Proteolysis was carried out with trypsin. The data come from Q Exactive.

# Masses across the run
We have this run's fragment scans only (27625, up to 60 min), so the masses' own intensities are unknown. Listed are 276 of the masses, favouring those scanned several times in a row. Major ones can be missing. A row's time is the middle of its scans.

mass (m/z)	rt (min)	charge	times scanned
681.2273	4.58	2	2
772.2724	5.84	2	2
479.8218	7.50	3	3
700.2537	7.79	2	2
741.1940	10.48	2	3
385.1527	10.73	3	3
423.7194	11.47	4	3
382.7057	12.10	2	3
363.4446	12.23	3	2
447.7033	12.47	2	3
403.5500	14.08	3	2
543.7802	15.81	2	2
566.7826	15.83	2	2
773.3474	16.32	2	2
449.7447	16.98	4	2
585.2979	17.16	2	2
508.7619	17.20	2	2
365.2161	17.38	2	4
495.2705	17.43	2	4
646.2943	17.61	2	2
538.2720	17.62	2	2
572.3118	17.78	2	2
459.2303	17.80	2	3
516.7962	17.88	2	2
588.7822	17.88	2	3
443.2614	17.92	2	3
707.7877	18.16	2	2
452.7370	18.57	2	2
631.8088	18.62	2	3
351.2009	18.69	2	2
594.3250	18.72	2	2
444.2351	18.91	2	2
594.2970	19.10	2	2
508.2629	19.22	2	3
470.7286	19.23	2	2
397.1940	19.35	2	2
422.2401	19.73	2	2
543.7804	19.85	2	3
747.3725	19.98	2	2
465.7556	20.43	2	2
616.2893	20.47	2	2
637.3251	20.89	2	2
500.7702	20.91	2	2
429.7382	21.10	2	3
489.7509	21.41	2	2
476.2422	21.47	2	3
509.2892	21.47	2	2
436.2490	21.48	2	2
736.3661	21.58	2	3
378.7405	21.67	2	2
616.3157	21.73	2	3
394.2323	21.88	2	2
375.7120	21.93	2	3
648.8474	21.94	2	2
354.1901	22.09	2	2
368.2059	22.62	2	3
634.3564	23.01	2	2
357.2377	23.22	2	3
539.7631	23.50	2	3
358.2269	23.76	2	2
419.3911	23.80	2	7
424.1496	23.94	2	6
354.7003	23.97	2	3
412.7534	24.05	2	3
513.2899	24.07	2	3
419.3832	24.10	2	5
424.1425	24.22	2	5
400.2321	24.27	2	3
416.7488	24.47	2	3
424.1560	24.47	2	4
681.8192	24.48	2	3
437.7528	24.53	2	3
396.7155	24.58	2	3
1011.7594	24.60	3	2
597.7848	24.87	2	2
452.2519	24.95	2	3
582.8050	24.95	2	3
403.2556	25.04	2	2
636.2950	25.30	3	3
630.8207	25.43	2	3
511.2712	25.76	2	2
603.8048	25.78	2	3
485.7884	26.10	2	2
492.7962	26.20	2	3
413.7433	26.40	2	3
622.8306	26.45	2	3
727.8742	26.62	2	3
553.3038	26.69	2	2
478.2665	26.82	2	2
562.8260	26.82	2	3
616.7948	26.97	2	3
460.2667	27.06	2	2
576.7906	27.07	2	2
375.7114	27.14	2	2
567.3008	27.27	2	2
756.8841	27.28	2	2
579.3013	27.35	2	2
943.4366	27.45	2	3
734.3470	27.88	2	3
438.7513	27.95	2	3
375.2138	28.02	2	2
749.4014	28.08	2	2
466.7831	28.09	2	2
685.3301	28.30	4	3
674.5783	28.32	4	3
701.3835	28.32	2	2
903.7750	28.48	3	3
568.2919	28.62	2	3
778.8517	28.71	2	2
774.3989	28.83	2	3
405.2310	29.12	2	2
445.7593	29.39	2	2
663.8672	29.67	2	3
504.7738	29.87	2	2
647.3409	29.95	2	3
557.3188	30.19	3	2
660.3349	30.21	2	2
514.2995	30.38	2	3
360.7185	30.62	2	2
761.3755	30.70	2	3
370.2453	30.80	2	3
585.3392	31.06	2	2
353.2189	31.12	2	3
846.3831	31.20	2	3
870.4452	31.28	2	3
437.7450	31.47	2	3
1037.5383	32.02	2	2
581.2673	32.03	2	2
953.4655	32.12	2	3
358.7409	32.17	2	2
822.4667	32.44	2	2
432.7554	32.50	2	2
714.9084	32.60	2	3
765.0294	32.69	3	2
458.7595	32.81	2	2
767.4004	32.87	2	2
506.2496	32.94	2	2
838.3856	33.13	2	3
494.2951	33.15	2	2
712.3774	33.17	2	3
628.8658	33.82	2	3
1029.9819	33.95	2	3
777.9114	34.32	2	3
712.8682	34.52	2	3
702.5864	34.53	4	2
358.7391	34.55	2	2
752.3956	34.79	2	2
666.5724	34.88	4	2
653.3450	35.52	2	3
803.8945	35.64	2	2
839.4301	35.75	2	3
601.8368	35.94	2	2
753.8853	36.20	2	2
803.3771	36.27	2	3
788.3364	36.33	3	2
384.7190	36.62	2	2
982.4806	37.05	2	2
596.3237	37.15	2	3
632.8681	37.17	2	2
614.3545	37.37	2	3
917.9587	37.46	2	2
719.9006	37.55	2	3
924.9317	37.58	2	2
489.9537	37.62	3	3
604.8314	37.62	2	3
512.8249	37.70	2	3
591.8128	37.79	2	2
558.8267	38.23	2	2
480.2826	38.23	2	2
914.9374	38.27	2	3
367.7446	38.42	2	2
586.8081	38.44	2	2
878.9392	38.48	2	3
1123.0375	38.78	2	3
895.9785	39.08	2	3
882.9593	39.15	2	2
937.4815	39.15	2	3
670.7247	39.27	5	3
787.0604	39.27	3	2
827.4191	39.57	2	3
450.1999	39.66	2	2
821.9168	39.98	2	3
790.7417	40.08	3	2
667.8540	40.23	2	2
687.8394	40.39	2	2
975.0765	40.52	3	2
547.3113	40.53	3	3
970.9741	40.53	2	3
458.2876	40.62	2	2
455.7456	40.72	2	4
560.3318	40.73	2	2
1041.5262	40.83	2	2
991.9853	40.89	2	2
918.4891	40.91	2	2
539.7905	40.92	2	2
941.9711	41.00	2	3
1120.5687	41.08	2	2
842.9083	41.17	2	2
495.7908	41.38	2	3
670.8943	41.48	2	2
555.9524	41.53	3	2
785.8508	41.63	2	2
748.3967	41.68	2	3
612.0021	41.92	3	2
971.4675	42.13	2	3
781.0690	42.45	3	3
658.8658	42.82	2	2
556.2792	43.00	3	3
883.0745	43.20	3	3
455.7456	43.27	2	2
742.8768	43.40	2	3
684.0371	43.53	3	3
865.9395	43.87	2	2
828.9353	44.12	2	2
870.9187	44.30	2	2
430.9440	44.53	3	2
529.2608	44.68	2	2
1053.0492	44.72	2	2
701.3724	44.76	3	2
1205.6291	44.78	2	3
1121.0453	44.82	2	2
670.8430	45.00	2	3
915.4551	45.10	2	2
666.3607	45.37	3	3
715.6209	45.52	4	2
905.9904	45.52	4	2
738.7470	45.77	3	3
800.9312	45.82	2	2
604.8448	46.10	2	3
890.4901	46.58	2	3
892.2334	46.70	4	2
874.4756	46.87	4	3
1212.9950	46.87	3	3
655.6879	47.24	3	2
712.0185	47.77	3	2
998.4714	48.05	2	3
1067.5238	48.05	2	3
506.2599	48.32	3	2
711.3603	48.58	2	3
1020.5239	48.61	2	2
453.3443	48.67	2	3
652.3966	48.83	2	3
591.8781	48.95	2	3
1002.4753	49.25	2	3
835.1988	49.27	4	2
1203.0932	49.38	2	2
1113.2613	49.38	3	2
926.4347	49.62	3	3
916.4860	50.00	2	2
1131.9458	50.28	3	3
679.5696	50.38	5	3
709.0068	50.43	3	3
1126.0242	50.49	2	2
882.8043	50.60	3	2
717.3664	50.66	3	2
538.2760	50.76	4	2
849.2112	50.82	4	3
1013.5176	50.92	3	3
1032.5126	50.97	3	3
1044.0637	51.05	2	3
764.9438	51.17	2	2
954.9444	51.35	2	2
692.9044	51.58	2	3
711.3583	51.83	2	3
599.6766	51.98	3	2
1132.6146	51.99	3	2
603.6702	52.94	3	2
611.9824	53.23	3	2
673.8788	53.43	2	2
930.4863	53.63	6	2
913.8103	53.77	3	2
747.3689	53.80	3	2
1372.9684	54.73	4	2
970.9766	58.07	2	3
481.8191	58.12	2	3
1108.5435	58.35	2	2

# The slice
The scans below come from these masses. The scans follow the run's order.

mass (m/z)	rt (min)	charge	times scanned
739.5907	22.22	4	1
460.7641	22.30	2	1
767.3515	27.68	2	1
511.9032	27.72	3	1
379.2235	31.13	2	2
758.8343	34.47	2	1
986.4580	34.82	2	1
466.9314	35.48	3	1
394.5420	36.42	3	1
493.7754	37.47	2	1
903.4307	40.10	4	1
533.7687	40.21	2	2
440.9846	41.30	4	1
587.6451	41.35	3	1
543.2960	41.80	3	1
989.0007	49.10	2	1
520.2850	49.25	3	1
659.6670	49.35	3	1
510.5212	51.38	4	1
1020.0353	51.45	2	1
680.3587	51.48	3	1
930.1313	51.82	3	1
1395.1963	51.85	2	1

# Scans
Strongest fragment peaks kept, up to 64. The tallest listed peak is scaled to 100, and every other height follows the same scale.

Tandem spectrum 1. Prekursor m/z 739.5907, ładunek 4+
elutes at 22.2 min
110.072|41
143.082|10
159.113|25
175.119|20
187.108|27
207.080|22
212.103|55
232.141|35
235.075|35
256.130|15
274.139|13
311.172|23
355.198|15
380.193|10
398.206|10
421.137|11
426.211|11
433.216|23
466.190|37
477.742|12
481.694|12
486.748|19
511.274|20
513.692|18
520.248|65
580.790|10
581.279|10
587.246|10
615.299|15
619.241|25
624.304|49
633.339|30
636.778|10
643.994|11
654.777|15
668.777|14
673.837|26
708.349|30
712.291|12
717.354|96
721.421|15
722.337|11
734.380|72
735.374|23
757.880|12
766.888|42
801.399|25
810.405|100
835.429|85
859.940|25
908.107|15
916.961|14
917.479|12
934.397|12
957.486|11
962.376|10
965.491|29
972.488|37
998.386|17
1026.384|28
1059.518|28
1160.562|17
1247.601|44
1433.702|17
Ions assigned: no ion series assigned
Proposed sequence: no confident match

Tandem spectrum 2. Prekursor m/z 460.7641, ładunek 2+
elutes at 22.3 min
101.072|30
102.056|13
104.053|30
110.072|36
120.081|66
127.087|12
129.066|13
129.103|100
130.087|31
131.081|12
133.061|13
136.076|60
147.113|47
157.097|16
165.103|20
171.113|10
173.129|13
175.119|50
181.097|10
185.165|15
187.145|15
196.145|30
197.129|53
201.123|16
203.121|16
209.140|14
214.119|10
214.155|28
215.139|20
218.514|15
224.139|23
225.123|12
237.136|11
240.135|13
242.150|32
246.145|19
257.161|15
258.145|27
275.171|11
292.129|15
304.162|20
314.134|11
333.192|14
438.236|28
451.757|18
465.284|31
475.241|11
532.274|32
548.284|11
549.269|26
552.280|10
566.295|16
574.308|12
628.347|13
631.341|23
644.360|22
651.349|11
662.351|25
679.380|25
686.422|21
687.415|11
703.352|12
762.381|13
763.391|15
Ions assigned: y1-H2O at 129.103; imm Y at 136.076; y1 at 147.113; b2 at 242.150; y1-NH3 at 130.087; b4-H2O at 465.284; a1 at 101.072; y3 at 438.236; a2 at 214.155; y2-NH3 at 258.145; y4-NH3 at 549.269; y5-NH3 at 662.351; y5 at 679.380; b2-H2O at 224.139; precursor-H2O++ at 451.757; y4 at 566.295; y2-H2O at 257.161; b5-H2O at 628.347; b2-NH3 at 225.123; y4-H2O at 548.284; y2 at 275.171
Proposed sequence: QLLQYQK (prob. 0.99)

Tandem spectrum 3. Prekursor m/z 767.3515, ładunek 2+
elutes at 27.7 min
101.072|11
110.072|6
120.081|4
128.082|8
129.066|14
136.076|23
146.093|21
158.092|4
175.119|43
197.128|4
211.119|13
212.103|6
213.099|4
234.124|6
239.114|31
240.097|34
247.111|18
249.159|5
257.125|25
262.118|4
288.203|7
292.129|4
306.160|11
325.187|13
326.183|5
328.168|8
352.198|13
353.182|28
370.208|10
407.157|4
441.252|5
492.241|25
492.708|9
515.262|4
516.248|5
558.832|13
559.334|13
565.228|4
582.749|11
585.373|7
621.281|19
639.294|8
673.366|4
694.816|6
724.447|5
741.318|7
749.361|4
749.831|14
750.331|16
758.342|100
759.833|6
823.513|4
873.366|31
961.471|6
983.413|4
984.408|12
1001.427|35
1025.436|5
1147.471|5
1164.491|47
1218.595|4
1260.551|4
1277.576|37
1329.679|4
Ions assigned: y5 at 758.342; y8 at 1164.491; y1 at 175.119; y9 at 1277.576; y7 at 1001.427; b2-NH3 at 240.097; y6 at 873.366; b2-H2O at 239.114; b3-NH3 at 353.182; y3 at 492.241; b2 at 257.125; imm Y at 136.076; y4 at 621.281; b3-H2O at 352.198; y7-NH3 at 984.408; y8++ at 582.749; a1 at 101.072; y2 at 306.160; b3 at 370.208; y7-NH3++ at 492.708; y9++ at 639.294; y5-NH3 at 741.318; imm H at 110.072; b4-NH3 at 516.248; b8-NH3 at 1025.436; y8-NH3 at 1147.471; y1-NH3 at 158.092; int YQD at 407.157; y7-H2O at 983.413; y9-NH3 at 1260.551; int YQ at 292.129; b4-H2O at 515.262
Proposed sequence: QQLYQDHEWMR (prob. 0.99)

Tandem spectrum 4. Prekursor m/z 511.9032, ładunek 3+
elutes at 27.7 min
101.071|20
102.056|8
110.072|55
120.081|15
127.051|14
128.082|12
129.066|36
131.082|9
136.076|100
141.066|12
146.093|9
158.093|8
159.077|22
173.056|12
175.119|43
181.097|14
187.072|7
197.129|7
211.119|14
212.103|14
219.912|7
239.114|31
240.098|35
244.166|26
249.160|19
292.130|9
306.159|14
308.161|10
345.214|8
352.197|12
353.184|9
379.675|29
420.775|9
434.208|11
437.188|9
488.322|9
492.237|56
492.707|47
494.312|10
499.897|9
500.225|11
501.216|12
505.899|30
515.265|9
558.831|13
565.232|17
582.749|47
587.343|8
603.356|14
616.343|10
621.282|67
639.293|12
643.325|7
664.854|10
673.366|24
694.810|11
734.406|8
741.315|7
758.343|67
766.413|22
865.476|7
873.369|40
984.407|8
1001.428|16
The same neutral mass as scan 3, at another charge and at about the same time. Recurring here: scan 3's y2, y3, y4, y5, y6, y7, y8++ and y9++.
Ions assigned: imm Y at 136.076; y5 at 758.343; y4 at 621.282; y3 at 492.237; imm H at 110.072; y8++ at 582.749; y7-NH3++ at 492.707; y1 at 175.119; y6 at 873.369; b2-NH3 at 240.098; b2-H2O at 239.114; precursor-H2O+++ at 505.899; y5++ at 379.675; a1 at 101.071; y7 at 1001.428; y2 at 306.159; b3-H2O at 352.197; y7++ at 501.216; y9++ at 639.293; y10-NH3++ at 694.810; y6++ at 437.188; b4-H2O at 515.265; int YQ at 292.130; b3-NH3 at 353.184; imm E at 102.056; y7-NH3 at 984.407; y1-NH3 at 158.093; y5-NH3 at 741.315; b5-H2O at 643.325
Proposed sequence: QQLYQDHEWMR (prob. 0.99)

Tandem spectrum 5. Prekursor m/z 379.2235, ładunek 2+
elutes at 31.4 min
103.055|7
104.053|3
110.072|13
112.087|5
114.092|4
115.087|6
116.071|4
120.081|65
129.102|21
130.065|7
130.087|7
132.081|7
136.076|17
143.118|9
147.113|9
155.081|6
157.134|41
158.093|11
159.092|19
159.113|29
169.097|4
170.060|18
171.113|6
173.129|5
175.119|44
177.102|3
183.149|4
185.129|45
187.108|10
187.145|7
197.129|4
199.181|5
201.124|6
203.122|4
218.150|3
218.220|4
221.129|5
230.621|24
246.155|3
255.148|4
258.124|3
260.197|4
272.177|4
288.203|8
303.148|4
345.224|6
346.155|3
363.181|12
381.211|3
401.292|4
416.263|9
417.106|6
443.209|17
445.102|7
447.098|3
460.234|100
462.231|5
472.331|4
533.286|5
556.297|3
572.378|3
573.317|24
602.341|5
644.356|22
Ions assigned: y4 at 460.234; b2 at 185.129; y1 at 175.119; a2 at 157.134; y5 at 573.317; y4++ at 230.621; y6 at 644.356; y4-NH3 at 443.209; y3 at 363.181; y1-NH3 at 158.093; int PG at 155.081; imm R-NH3 at 112.087; imm M at 104.053; y3-NH3 at 346.155; y5-NH3 at 556.297
Proposed sequence: LALPGMR (prob. 0.98)

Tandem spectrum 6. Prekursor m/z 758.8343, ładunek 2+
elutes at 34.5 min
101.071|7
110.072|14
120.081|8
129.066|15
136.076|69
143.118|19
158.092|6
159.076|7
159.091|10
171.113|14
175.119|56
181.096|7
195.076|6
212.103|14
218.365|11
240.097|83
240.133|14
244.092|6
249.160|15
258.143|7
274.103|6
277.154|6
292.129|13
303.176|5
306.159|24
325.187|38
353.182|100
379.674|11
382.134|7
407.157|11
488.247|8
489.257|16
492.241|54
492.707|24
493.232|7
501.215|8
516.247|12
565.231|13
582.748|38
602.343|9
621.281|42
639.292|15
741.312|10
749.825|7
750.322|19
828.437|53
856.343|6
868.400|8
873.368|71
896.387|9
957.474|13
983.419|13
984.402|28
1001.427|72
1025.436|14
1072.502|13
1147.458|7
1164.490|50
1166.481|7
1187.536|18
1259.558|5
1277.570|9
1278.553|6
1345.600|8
Compared with scan 4, this peptide measures about 17.03 Da lighter. The peaks in common include that scan's y3, y4, y5++, y6, y7, y7++, y8++ and y9++.
Ions assigned: b3 at 353.182; b2 at 240.097; y7 at 1001.427; y6 at 873.368; imm Y at 136.076; y1 at 175.119; y3 at 492.241; y8 at 1164.490; y4 at 621.281; y8++ at 582.748; a3 at 325.187; y7-NH3 at 984.402; y7-NH3++ at 492.707; y2 at 306.159; precursor-NH3++ at 750.322; y9++ at 639.292; int LY-CO at 249.160; imm H at 110.072; b8 at 1025.436; a2 at 212.103; y7-H2O at 983.419; int YQ at 292.129; b4 at 516.247; y5++ at 379.674; int YQD at 407.157; imm W at 159.091; b7 at 896.387; y9 at 1277.570; a7 at 868.400; a4 at 488.247; y7++ at 501.215; imm Q at 101.071; precursor-H2O++ at 749.825; int DHE at 382.134; y8-NH3 at 1147.458; y6-NH3 at 856.343; y1-NH3 at 158.092; int QD at 244.092; int LY at 277.154; y9-H2O at 1259.558
Proposed sequence: [-17.0265]-QQLYQDHEWMR (prob. 0.99)
Likely interfering peptide: GLSADDEPEIWQR, 2+, precursor 758.36. Ions: b2 at 171.113; b3 at 258.143; y2 at 303.176; y3 at 489.257; y4 at 602.343; y6 at 828.437; y7 at 957.474; y8 at 1072.502; y9 at 1187.536; y11 at 1345.600

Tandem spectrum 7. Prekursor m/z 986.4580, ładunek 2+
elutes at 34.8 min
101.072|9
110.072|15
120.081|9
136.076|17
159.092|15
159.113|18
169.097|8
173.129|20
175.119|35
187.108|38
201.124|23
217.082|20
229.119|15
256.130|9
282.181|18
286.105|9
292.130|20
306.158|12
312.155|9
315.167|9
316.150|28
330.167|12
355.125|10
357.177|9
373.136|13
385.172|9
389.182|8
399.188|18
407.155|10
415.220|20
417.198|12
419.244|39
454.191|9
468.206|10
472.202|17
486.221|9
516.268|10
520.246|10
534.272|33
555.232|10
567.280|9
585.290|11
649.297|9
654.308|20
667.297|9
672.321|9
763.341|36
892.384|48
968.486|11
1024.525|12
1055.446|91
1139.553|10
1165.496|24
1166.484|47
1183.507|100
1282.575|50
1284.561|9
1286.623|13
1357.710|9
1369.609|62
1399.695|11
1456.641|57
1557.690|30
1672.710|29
Ions assigned: y9 at 1183.507; y8 at 1055.446; y11 at 1369.609; y12 at 1456.641; y10 at 1282.575; y7 at 892.384; y9-NH3 at 1166.484; y3 at 419.244; b2 at 187.108; y6 at 763.341; y1 at 175.119; y4 at 534.272; y13 at 1557.690; y14 at 1672.710; int SID at 316.150; y9-H2O at 1165.496; int SI at 201.124; int DT at 217.082; int SI-CO at 173.129; b4 at 415.220; int QY at 292.130; b3-H2O at 282.181; a2 at 159.113; imm Y at 136.076; int ID at 229.119; y2 at 306.158; int IDT at 330.167; int SIDT at 417.198; b6-H2O at 585.290; int YEN at 407.155; b5 at 516.268; b7-H2O at 672.321; y5 at 649.297; imm Q at 101.072; int SVQ at 315.167; int IDT-H2O at 312.155; b2-H2O at 169.097
Proposed sequence: VSIDTSSVQYENDDLMR (prob. 0.99)

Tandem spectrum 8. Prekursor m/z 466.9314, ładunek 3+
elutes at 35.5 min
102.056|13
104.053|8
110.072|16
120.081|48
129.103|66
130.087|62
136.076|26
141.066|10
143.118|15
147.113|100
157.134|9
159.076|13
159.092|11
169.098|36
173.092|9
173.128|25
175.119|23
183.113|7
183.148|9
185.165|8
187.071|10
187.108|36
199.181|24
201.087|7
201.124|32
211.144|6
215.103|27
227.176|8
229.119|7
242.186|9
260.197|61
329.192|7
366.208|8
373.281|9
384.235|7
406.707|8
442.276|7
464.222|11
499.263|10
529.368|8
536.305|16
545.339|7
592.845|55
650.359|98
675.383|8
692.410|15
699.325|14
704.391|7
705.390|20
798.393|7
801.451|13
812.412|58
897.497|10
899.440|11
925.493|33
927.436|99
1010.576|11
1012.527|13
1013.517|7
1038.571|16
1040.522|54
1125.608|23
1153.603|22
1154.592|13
Ions assigned: y1 at 147.113; y11++ at 650.359; y1-H2O at 129.103; y1-NH3 at 130.087; y2 at 260.197; y10++ at 592.845; a2 at 187.108; b2 at 215.103; y9++ at 536.305; y7 at 801.451; imm E at 102.056; int DLNR at 499.263; y3 at 373.281; y2-H2O at 242.186; imm M at 104.053; int LNR at 384.235
Proposed sequence: VDLNRPMAEILK (prob. 0.99)

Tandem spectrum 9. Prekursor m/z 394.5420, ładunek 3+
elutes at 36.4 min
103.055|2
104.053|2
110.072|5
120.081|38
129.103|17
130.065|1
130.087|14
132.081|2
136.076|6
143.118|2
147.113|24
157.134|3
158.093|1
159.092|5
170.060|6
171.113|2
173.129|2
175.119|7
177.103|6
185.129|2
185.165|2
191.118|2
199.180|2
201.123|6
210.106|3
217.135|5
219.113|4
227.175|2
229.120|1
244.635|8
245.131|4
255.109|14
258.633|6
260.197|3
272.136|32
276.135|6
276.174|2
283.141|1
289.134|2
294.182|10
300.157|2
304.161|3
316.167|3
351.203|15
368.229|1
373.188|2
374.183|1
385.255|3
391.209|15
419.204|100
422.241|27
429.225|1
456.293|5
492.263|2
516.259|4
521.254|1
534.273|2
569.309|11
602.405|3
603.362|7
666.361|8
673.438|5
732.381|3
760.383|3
Ions assigned: b3 at 419.204; imm F at 120.081; b2 at 272.136; y4 at 422.241; y1 at 147.113; y1-H2O at 129.103; a3 at 391.209; y3 at 351.203; b2-NH3 at 255.109; y1-NH3 at 130.087; y5 at 569.309; y2 at 294.182; y6 at 666.361; b4++ at 258.633; int FAG at 276.135; int FP-CO at 217.135; b4 at 516.259; int FP at 245.131; int FA at 219.113; int PFA at 316.167; a6 at 732.381; b3++ at 210.106; b6 at 760.383; int PFAG at 373.188; int FA-CO at 191.118
Proposed sequence: DRFPPFAGFK (prob. 0.99)

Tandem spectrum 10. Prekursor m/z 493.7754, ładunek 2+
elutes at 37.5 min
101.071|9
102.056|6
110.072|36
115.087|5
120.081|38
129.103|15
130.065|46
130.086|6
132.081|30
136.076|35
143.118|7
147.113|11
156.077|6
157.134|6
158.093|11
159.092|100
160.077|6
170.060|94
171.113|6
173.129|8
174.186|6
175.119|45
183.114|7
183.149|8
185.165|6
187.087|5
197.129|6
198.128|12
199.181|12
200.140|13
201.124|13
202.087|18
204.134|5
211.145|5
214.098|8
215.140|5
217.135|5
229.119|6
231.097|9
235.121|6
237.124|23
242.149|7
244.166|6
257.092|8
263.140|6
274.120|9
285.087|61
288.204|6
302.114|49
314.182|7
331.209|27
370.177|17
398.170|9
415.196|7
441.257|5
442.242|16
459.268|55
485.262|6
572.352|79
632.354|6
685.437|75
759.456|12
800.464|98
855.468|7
Ions assigned: imm W at 159.092; y7 at 800.464; y5 at 572.352; y6 at 685.437; y4 at 459.268; b2 at 302.114; y1 at 175.119; y3 at 331.209; y4-NH3 at 442.242; int DI-CO at 201.124; y1-NH3 at 158.093; a2 at 274.120; imm Q at 101.071; int IQ at 242.149; y3-NH3 at 314.182; b3 at 415.196; precursor-NH3++ at 485.262; int DI at 229.119; y4-H2O at 441.257
Proposed sequence: WDIIQGVR (prob. 0.99)

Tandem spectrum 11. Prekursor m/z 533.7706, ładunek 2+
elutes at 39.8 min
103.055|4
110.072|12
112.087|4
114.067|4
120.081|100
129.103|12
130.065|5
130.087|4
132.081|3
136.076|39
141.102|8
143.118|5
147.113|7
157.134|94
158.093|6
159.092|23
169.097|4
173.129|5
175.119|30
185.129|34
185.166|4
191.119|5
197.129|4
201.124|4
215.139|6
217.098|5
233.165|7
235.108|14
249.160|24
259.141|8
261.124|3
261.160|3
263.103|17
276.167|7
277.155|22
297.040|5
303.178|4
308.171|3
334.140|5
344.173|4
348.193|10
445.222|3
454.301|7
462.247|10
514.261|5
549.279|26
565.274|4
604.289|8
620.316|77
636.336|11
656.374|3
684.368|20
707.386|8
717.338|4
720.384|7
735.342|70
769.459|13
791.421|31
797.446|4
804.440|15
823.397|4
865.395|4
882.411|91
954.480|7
Ions assigned: imm F at 120.081; a2 at 157.134; y7 at 882.411; y5 at 620.316; y6 at 735.342; b2 at 185.129; y1 at 175.119; y4 at 549.279; imm W at 159.092; int FD at 263.103; int FD-CO at 235.108; y3 at 462.247; y2-NH3 at 259.141; int LF-CO at 233.165; y2 at 276.167; y1-NH3 at 158.093; int FDA at 334.140; y6-H2O at 717.338; imm R-NH3 at 112.087; int LF at 261.160; y3-NH3 at 445.222
Proposed sequence: ALFDASWTR (prob. 0.99)
Likely interfering peptide: LYAVPYWR, 2+, precursor 534.29. Ions: b2 at 277.155; b3 at 348.193; y5 at 720.384; y6 at 791.421; y7 at 954.480

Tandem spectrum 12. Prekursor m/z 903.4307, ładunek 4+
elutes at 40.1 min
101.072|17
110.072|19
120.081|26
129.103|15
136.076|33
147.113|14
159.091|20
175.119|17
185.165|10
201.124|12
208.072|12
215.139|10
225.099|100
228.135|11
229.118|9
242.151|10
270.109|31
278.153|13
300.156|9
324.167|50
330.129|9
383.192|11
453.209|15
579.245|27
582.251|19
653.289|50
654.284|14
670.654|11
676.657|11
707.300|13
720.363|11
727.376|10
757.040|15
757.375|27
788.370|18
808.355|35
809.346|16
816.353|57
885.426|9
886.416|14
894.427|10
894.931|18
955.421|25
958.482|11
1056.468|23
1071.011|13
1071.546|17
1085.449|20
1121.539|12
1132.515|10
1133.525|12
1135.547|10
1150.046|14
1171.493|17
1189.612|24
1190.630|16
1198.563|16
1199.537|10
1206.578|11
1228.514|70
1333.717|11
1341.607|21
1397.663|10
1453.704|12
Ions assigned: b2 at 225.099; y11 at 1228.514; b7 at 816.353; b6 at 653.289; b3 at 324.167; y7 at 808.355; imm Y at 136.076; int PGD at 270.109; b21+++ M+1 at 757.375; y5 at 579.245; imm F at 120.081; y8 at 955.421; y9 at 1056.468; y12 at 1341.607; b10 at 1085.449; b5 at 582.251; imm H at 110.072; y10 at 1171.493; imm Q at 101.072; y1-H2O at 129.103; b21+++ at 757.040; b4 at 453.209; y21++ at 1150.046; y1 at 147.113; y2 at 278.153; y6 at 707.300; b20++ at 1071.011; y20++ at 1121.539; int VE-CO at 201.124; b19+++ at 676.657; y22++ at 1206.578; int PGDI at 383.192; int IQ at 242.151; int TI at 215.139; y26++ at 1397.663; int EEA at 330.129; int VE at 229.118
Proposed sequence: SHVEEAYPGDIIGLHNHGTIQIGDTFTQGEDMK selected as M+1 (prob. 0.99)

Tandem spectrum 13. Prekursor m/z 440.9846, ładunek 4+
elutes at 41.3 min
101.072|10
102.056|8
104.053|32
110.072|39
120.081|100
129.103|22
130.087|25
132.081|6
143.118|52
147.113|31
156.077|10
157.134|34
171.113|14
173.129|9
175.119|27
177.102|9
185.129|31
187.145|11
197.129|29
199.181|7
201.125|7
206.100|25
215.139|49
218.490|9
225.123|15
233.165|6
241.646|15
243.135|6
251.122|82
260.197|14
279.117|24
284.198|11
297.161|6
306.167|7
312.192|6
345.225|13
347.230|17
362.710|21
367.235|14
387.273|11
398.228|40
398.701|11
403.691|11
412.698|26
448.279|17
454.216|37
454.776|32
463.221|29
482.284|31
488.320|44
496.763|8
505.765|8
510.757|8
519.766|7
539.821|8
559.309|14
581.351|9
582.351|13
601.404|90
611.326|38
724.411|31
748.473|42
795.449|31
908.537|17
Ions assigned: imm F at 120.081; imm H at 110.072; b8-H2O++ at 454.216; imm M at 104.053; y1 at 147.113; b8++ at 463.221; b7++ at 412.698; y1-NH3 at 130.087; y1-H2O at 129.103; y4 at 448.279; y3 at 347.230; y5-NH3 at 559.309; y2 at 260.197; b7-H2O++ at 403.691; imm Q at 101.072; b9-H2O++ at 510.757; b9++ at 519.766
Proposed sequence: TGFHMLHTLFQTSLK (prob. 0.99)

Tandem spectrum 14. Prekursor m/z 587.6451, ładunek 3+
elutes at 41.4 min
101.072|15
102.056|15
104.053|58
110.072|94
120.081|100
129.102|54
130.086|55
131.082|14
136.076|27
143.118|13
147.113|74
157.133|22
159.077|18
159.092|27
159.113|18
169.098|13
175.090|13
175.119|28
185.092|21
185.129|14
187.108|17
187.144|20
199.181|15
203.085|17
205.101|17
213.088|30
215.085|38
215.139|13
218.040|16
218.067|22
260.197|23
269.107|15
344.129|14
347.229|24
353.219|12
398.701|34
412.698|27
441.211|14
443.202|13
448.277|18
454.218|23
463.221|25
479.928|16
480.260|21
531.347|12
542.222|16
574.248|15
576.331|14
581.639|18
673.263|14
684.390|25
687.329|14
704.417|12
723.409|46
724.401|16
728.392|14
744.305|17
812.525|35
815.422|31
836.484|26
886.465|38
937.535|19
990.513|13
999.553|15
Same neutral mass as scan 13, in a different charge state and at about the same time. Shared peaks include scan 13's b7++, b8++, y1, y2, y3 and y4.
Ions assigned: imm F at 120.081; imm H at 110.072; y1 at 147.113; imm M at 104.053; y1-NH3 at 130.086; y1-H2O at 129.102; y6 at 723.409; b7++ at 412.698; y7 at 836.484; b8++ at 463.221; y3 at 347.229; b8-H2O++ at 454.218; y2 at 260.197; int TL-CO at 187.144; y8 at 937.535; y4 at 448.277; b2 at 159.077; precursor-H2O+++ at 581.639; b5 at 574.248; int HM at 269.107; imm Q at 101.072; y12++ at 728.392; b6 at 687.329; y5 at 576.331; a2 at 131.082; int TL at 215.139; b4 at 443.202
Proposed sequence: TGFHMLHTLFQTSLK (prob. 0.99)
Likely interfering peptide: QGTDSAMALAMGHVMLK, 3+, precursor 587.62. Ions: y6 at 684.390; y7 at 815.422; y8 at 886.465; y9 at 999.553

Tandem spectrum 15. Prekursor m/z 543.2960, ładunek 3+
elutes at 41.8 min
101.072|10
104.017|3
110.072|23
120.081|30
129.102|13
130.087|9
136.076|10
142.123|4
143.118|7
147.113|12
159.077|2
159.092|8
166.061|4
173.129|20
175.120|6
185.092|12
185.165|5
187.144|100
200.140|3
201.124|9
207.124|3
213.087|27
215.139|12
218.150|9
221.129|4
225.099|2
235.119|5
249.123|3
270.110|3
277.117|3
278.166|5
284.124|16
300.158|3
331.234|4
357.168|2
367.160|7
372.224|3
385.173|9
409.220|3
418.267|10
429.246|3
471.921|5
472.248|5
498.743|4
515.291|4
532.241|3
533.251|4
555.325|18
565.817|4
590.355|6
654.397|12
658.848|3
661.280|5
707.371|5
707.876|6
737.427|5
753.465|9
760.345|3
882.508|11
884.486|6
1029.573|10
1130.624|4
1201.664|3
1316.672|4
Ions assigned: a2 at 187.144; imm F at 120.081; int PD at 213.087; imm H at 110.072; y5 at 555.325; int PDA at 284.124; y1-H2O at 129.102; y1 at 147.113; int PD-CO at 185.092; y6 at 654.397; b2 at 215.139; y8 at 882.508; y9 at 1029.573; y4 at 418.267; int PDAT at 385.173; y1-NH3 at 130.087; y2-NH3 at 201.124; y7 at 753.465; y2 at 218.150; y13++ M+1 at 707.876; y13+++ at 471.921; int PDATFE at 661.280; y5++ at 278.166; y13++ at 707.371; int TF-CO at 221.129; y10 at 1130.624; y10++ at 565.817; y9++ at 515.291; y3 at 331.234; int HSLA at 409.220; y12++ at 658.848; y2-H2O at 200.140; int TF at 249.123; y11 at 1201.664; int FE at 277.117; int PDATF at 532.241; int HS at 225.099
Proposed sequence: TLPDATFEVVHSLAK (prob. 0.99)

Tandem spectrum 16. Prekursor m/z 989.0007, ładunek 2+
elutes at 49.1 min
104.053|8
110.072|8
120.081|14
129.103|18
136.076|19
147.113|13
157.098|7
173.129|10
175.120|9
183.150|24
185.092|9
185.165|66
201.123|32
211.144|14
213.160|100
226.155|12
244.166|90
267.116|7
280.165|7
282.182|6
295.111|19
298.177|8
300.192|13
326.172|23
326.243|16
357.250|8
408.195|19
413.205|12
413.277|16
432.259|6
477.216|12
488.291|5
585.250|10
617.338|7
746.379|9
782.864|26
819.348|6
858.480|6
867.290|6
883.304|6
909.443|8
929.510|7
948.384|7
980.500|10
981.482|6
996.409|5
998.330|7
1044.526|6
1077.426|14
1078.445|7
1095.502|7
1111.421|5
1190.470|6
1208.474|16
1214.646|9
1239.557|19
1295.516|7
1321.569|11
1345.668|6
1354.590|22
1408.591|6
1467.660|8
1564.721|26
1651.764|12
Ions assigned: b2 at 213.160; y2 at 244.166; a2 at 185.165; int IS at 201.123; y14++ at 782.864; y14 at 1564.721; int PL-CO at 183.150; int PLD at 326.172; y12 at 1354.590; imm Y at 136.076; y11 at 1239.557; y1-H2O at 129.103; b3 at 326.243; b4 at 413.277; int PL at 211.144; int VIS at 300.192; y1 at 147.113; y15 at 1651.764; y2-H2O at 226.155; int SPLD at 413.205; int IS-CO at 173.129; int PLDGSD at 585.250; int SP at 185.092; y6 at 746.379; y3 at 357.250; int ISP at 298.177; imm M at 104.053; y7 at 909.443; y13 at 1467.660; int SP-CO at 157.098; y5 at 617.338; y9 at 1095.502; int ISP-H2O at 280.165; int VIS-H2O at 282.182; y4 at 488.291
Proposed sequence: LVISPLDGSDAYEEMIPK (prob. 0.99)

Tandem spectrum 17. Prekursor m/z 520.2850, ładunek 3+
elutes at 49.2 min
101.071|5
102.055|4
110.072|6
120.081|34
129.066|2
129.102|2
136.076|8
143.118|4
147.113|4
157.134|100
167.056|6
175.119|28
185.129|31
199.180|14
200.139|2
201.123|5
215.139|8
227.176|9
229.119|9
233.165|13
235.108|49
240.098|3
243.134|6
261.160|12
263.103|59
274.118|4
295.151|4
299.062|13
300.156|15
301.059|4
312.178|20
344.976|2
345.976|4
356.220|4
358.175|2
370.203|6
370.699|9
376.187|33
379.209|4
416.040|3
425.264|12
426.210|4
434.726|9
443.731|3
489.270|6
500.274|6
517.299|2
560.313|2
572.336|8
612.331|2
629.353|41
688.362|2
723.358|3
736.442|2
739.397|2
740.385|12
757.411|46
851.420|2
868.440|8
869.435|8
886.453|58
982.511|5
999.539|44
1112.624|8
Ions assigned: a2 at 157.134; int DF at 263.103; y7 at 886.453; int DF-CO at 235.108; y6 at 757.411; y8 at 999.539; y5 at 629.353; imm F at 120.081; int LDF at 376.187; b2 at 185.129; y1 at 175.119; y2 at 312.178; b3 at 300.156; int LL-CO at 199.180; int FL-CO at 233.165; y3 at 425.264; y6-NH3 at 740.385; int FL at 261.160; int LD at 229.119; y6-NH3++ at 370.699; y7-H2O++ at 434.726; int LL at 227.176; y9 at 1112.624; int LE-CO at 215.139; y4 at 572.336; y7-NH3 at 869.435; y7-H2O at 868.440; int LE at 243.134; imm H at 110.072; y8++ at 500.274; int LDFL at 489.270; imm Q at 101.071; int LD-CO at 201.123; y8-NH3 at 982.511; y6++ at 379.209; y2-NH3 at 295.151; imm E at 102.055; int LLE at 356.220; y7++ at 443.731; b5 at 560.313; y5-NH3 at 612.331
Proposed sequence: ALDFLLEQGFIHR (prob. 0.99)

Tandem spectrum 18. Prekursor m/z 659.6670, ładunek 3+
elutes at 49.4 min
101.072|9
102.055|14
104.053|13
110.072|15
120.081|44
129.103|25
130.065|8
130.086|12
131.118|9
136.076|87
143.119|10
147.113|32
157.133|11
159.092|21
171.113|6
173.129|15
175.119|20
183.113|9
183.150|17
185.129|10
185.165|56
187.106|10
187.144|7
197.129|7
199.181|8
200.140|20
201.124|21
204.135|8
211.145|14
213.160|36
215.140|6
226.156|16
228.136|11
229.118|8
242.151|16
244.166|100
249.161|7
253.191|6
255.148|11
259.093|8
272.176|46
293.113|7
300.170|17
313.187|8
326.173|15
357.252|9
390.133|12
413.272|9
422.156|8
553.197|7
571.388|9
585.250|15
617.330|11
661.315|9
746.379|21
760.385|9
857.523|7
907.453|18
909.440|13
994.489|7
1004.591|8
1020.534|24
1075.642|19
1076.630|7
The same neutral mass as scan 16, in a different charge state and at about the same time. Shared peaks include that scan's b2, b4, y1, y2, y3, y5, y6 and y7.
Ions assigned: y2 at 244.166; imm Y at 136.076; a2 at 185.165; b2 at 213.160; y1 at 147.113; y1-H2O at 129.103; y6 at 746.379; y5-H2O++ at 300.170; y2-H2O at 226.156; int PLD at 326.173; int PLDGSD at 585.250; imm E at 102.055; imm M at 104.053; y7 at 909.440; int EEM at 390.133; y1-NH3 at 130.086; y5 at 617.330; y3 at 357.252; b4 at 413.272; int YEE at 422.156; int YEEM at 553.197
Proposed sequence: LVISPLDGSDAYEEMIPK (prob. 0.90)

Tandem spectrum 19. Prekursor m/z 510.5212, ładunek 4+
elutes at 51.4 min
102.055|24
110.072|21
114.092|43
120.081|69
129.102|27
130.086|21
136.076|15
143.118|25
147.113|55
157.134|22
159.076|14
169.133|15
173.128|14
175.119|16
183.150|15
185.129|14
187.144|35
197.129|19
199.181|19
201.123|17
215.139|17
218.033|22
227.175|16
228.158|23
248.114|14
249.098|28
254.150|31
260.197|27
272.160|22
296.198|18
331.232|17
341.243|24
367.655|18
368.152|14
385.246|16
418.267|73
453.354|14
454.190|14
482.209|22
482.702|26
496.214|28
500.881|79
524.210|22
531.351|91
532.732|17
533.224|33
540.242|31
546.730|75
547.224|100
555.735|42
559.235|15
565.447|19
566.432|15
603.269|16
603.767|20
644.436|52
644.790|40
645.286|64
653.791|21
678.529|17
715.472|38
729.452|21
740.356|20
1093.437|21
Ions assigned: b10-NH3++ at 547.224; y5 at 531.351; b10-H2O++ at 546.730; y4 at 418.267; imm F at 120.081; y1 at 147.113; y6 at 644.436; b10++ at 555.735; y7 at 715.472; int LT-CO at 187.144; int LSA-H2O at 254.150; b2-NH3 at 249.098; y1-H2O at 129.102; y2 at 260.197; b9-NH3++ at 482.702; imm E at 102.055; int AL-CO at 157.134; int LSA at 272.160; b9-H2O++ at 482.209; y1-NH3 at 130.086; b12-H2O++ at 653.791; b10-NH3 at 1093.437; imm H at 110.072; b11-NH3++ at 603.767; int LT-H2O at 197.129; int LL-CO at 199.181; b6-H2O++ at 367.655; y3 at 331.232; int LT at 215.139; y4-NH3++ at 201.123; b11-H2O++ at 603.269; int LL at 227.175; int ALLS at 385.246; b8-NH3++ at 454.190; b2-H2O at 248.114; int TG at 159.076; int AL at 185.129
Proposed sequence: QHDFSHATGELTALLSAIK (prob. 0.90)

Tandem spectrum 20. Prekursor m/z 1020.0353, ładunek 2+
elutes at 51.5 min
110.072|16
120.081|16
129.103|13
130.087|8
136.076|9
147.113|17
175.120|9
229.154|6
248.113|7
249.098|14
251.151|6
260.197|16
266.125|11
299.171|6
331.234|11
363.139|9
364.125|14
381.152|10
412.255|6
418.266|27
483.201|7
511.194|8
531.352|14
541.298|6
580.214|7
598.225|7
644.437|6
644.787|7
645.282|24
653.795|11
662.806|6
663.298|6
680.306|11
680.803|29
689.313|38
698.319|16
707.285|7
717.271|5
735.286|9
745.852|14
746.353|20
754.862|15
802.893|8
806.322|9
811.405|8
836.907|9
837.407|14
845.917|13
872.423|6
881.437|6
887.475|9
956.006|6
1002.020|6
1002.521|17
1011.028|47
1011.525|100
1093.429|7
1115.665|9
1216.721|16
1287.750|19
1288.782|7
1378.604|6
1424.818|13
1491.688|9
Same neutral mass as scan 19, in a different charge state and at about the same time. Recurring here: that scan's y1, y2, y3, y4, y5 and y6.
Ions assigned: precursor-NH3++ at 1011.525; precursor-H2O++ at 1011.028; b13-H2O++ at 689.313; y4 at 418.266; b14-NH3++ at 746.353; y13 at 1287.750; y1 at 147.113; y12 at 1216.721; y2 at 260.197; imm F at 120.081; b13++ at 698.319; imm H at 110.072; b14++ at 754.862; b2-NH3 at 249.098; b14-H2O++ at 745.852; y5 at 531.352; b3-NH3 at 364.125; b16-H2O++ at 845.917; y1-H2O at 129.103; y14 at 1424.818; y3 at 331.234; b12-H2O++ at 653.795; b2 at 266.125; b3 at 381.152; y11 at 1115.665; b6-NH3 at 735.286; y17++ at 887.475; b7-NH3 at 806.322; b14-NH3 at 1491.688; b3-H2O at 363.139; b15++ at 811.405; b4-NH3 at 511.194; b15-NH3++ at 802.893; y1-NH3 at 130.087; b5-NH3 at 598.225; b2-H2O at 248.113; b10-NH3 at 1093.429; b12++ at 662.806; y6 at 644.437; b17-H2O++ at 881.437; y18++ at 956.006; b13-NH3 at 1378.604
Proposed sequence: QHDFSHATGELTALLSAIK (prob. 0.99)

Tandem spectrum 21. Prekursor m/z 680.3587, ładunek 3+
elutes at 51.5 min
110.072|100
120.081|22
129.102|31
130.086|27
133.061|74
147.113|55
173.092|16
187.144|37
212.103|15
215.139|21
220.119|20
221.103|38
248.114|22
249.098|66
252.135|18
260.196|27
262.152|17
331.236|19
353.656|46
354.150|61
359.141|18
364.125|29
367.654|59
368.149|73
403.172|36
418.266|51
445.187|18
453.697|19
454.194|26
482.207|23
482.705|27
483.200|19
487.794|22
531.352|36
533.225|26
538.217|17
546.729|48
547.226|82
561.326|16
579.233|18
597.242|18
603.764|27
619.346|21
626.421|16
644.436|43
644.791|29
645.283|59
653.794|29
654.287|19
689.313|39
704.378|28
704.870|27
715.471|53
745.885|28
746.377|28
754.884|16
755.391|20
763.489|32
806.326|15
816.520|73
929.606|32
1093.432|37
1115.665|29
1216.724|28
The same neutral mass as scan 19, in a different charge state and at about the same time. Recurring here: that scan's y1, y2, y3, y4, y5, y6 and y7.
Ions assigned: imm H at 110.072; b10-NH3++ at 547.226; b6-NH3++ at 368.149; y8 at 816.520; b2-NH3 at 249.098; b6-H2O++ at 367.654; y1 at 147.113; y7 at 715.471; y4 at 418.266; b10-H2O++ at 546.729; y6 at 644.436; b13-H2O++ at 689.313; int LT-CO at 187.144; b10-NH3 at 1093.432; b7-H2O++ at 403.172; y5 at 531.352; y9 at 929.606; y1-H2O at 129.102; y11 at 1115.665; b12-H2O++ at 653.794; b3-NH3 at 364.125; y12 at 1216.724; b9-NH3++ at 482.705; b11-NH3++ at 603.764; y1-NH3 at 130.086; y2 at 260.196; b8-NH3++ at 454.194; b9-H2O++ at 482.207; imm F at 120.081; b2-H2O at 248.114; int LT at 215.139; b12-NH3++ at 654.287; y3 at 331.236; b8-H2O++ at 453.697; b5-H2O at 597.242; int AT at 173.092; y6-H2O at 626.421; b7-NH3 at 806.326
Proposed sequence: QHDFSHATGELTALLSAIK (prob. 0.99)

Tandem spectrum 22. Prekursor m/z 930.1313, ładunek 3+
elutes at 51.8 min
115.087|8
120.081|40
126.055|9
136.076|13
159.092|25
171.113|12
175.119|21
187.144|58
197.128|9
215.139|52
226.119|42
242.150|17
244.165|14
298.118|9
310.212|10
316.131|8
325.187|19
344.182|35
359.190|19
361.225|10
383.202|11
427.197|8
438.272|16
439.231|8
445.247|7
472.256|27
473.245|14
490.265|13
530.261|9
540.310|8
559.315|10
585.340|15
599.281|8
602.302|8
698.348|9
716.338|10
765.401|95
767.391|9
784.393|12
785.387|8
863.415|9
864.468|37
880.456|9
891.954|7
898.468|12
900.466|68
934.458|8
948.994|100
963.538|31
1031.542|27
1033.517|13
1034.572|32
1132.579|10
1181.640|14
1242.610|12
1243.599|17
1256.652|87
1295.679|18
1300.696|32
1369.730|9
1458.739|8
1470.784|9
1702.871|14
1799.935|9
Ions assigned: y16++ at 948.994; y6 at 765.401; y15++ at 900.466; a2 at 187.144; b2 at 215.139; int PQ at 226.119; imm F at 120.081; y7 at 864.468; b3 at 344.182; y9 at 1034.572; y8 at 963.538; imm W at 159.092; y1 at 175.119; int VPQ at 325.187; y11 at 1295.679; int VPQI at 438.272; y10 at 1181.640; y14 at 1702.871; imm Y at 136.076; y6++ at 383.202; int PPPFYN at 716.338; b4 at 530.261; int EW-H2O at 298.118; y15 at 1799.935; b2-H2O at 197.128; y12 at 1458.739; int EW at 316.131; int PPPFY at 602.302; b5-H2O at 599.281; int PPPF at 439.231; y15-NH3++ at 891.954
Proposed sequence: TLEWSTSSPPPFYNFAVVPQIHDR (prob. 0.99)
Likely interfering peptide: LGAFTLPQPEFVSLPDK, 2+, precursor 930.01. Ions: b2 at 171.113; b3 at 242.150; y3 at 359.190; b5 at 490.265; y9 at 1031.542; y11 at 1256.652; b12 at 1300.696; y12 at 1369.730; y13 at 1470.784

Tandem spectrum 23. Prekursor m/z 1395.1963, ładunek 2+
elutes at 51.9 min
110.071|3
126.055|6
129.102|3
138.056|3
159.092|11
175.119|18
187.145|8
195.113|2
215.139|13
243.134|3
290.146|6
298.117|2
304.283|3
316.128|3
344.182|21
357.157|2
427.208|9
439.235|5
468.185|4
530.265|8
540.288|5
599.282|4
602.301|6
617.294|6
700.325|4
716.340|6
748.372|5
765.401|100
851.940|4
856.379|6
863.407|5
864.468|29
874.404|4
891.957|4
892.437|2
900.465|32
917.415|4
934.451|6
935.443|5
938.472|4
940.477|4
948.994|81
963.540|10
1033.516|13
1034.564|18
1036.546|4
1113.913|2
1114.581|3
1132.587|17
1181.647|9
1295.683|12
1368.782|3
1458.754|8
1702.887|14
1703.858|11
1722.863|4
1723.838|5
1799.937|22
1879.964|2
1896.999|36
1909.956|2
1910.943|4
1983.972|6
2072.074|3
Ions assigned: y6 at 765.401; y16++ at 948.994; y16 at 1896.999; y15++ at 900.465; y7 at 864.468; y15 at 1799.937; b3 at 344.182; y9 at 1034.564; y1 at 175.119; y14 at 1702.887; b2 at 215.139; y11 at 1295.683; imm W at 159.092; y8 at 963.540; y3 at 427.208; y10 at 1181.647; a2 at 187.145; y12 at 1458.754; b4 at 530.265; int PPPFYN at 716.340; int PPPFY at 602.301; b5 at 617.294; y2 at 290.146; int PPPF at 439.235; y4 at 540.288; y6-NH3 at 748.372; b5-H2O at 599.282; b6-H2O at 700.325; b8-H2O at 874.404; y14++ at 851.940; y16-NH3++ at 940.477; y15-NH3++ at 891.957; imm H at 110.071; int EW at 316.128; int LE at 243.134; int PP at 195.113; y16-NH3 at 1879.964; int EW-H2O at 298.117
Proposed sequence: TLEWSTSSPPPFYNFAVVPQIHDR selected as M+1 (prob. 0.99)

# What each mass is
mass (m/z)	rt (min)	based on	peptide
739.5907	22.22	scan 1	not assigned
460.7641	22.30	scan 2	QLLQYQK
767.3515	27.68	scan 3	QQLYQDHEWMR
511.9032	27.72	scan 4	QQLYQDHEWMR
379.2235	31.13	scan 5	LALPGMR
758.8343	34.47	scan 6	[-17.0265]-QQLYQDHEWMR
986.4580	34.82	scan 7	VSIDTSSVQYENDDLMR
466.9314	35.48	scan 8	VDLNRPMAEILK
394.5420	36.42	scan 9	DRFPPFAGFK
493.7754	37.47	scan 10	WDIIQGVR
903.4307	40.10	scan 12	SHVEEAYPGDIIGLHNHGTIQIGDTFTQGEDMK selected as M+1
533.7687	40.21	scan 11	ALFDASWTR
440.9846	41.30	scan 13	TGFHMLHTLFQTSLK
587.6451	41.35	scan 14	TGFHMLHTLFQTSLK
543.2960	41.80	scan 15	TLPDATFEVVHSLAK
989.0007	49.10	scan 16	LVISPLDGSDAYEEMIPK
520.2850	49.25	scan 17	ALDFLLEQGFIHR
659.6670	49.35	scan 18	LVISPLDGSDAYEEMIPK
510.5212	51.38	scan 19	QHDFSHATGELTALLSAIK
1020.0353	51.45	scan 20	QHDFSHATGELTALLSAIK
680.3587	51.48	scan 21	QHDFSHATGELTALLSAIK
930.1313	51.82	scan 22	TLEWSTSSPPPFYNFAVVPQIHDR
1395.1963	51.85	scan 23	TLEWSTSSPPPFYNFAVVPQIHDR selected as M+1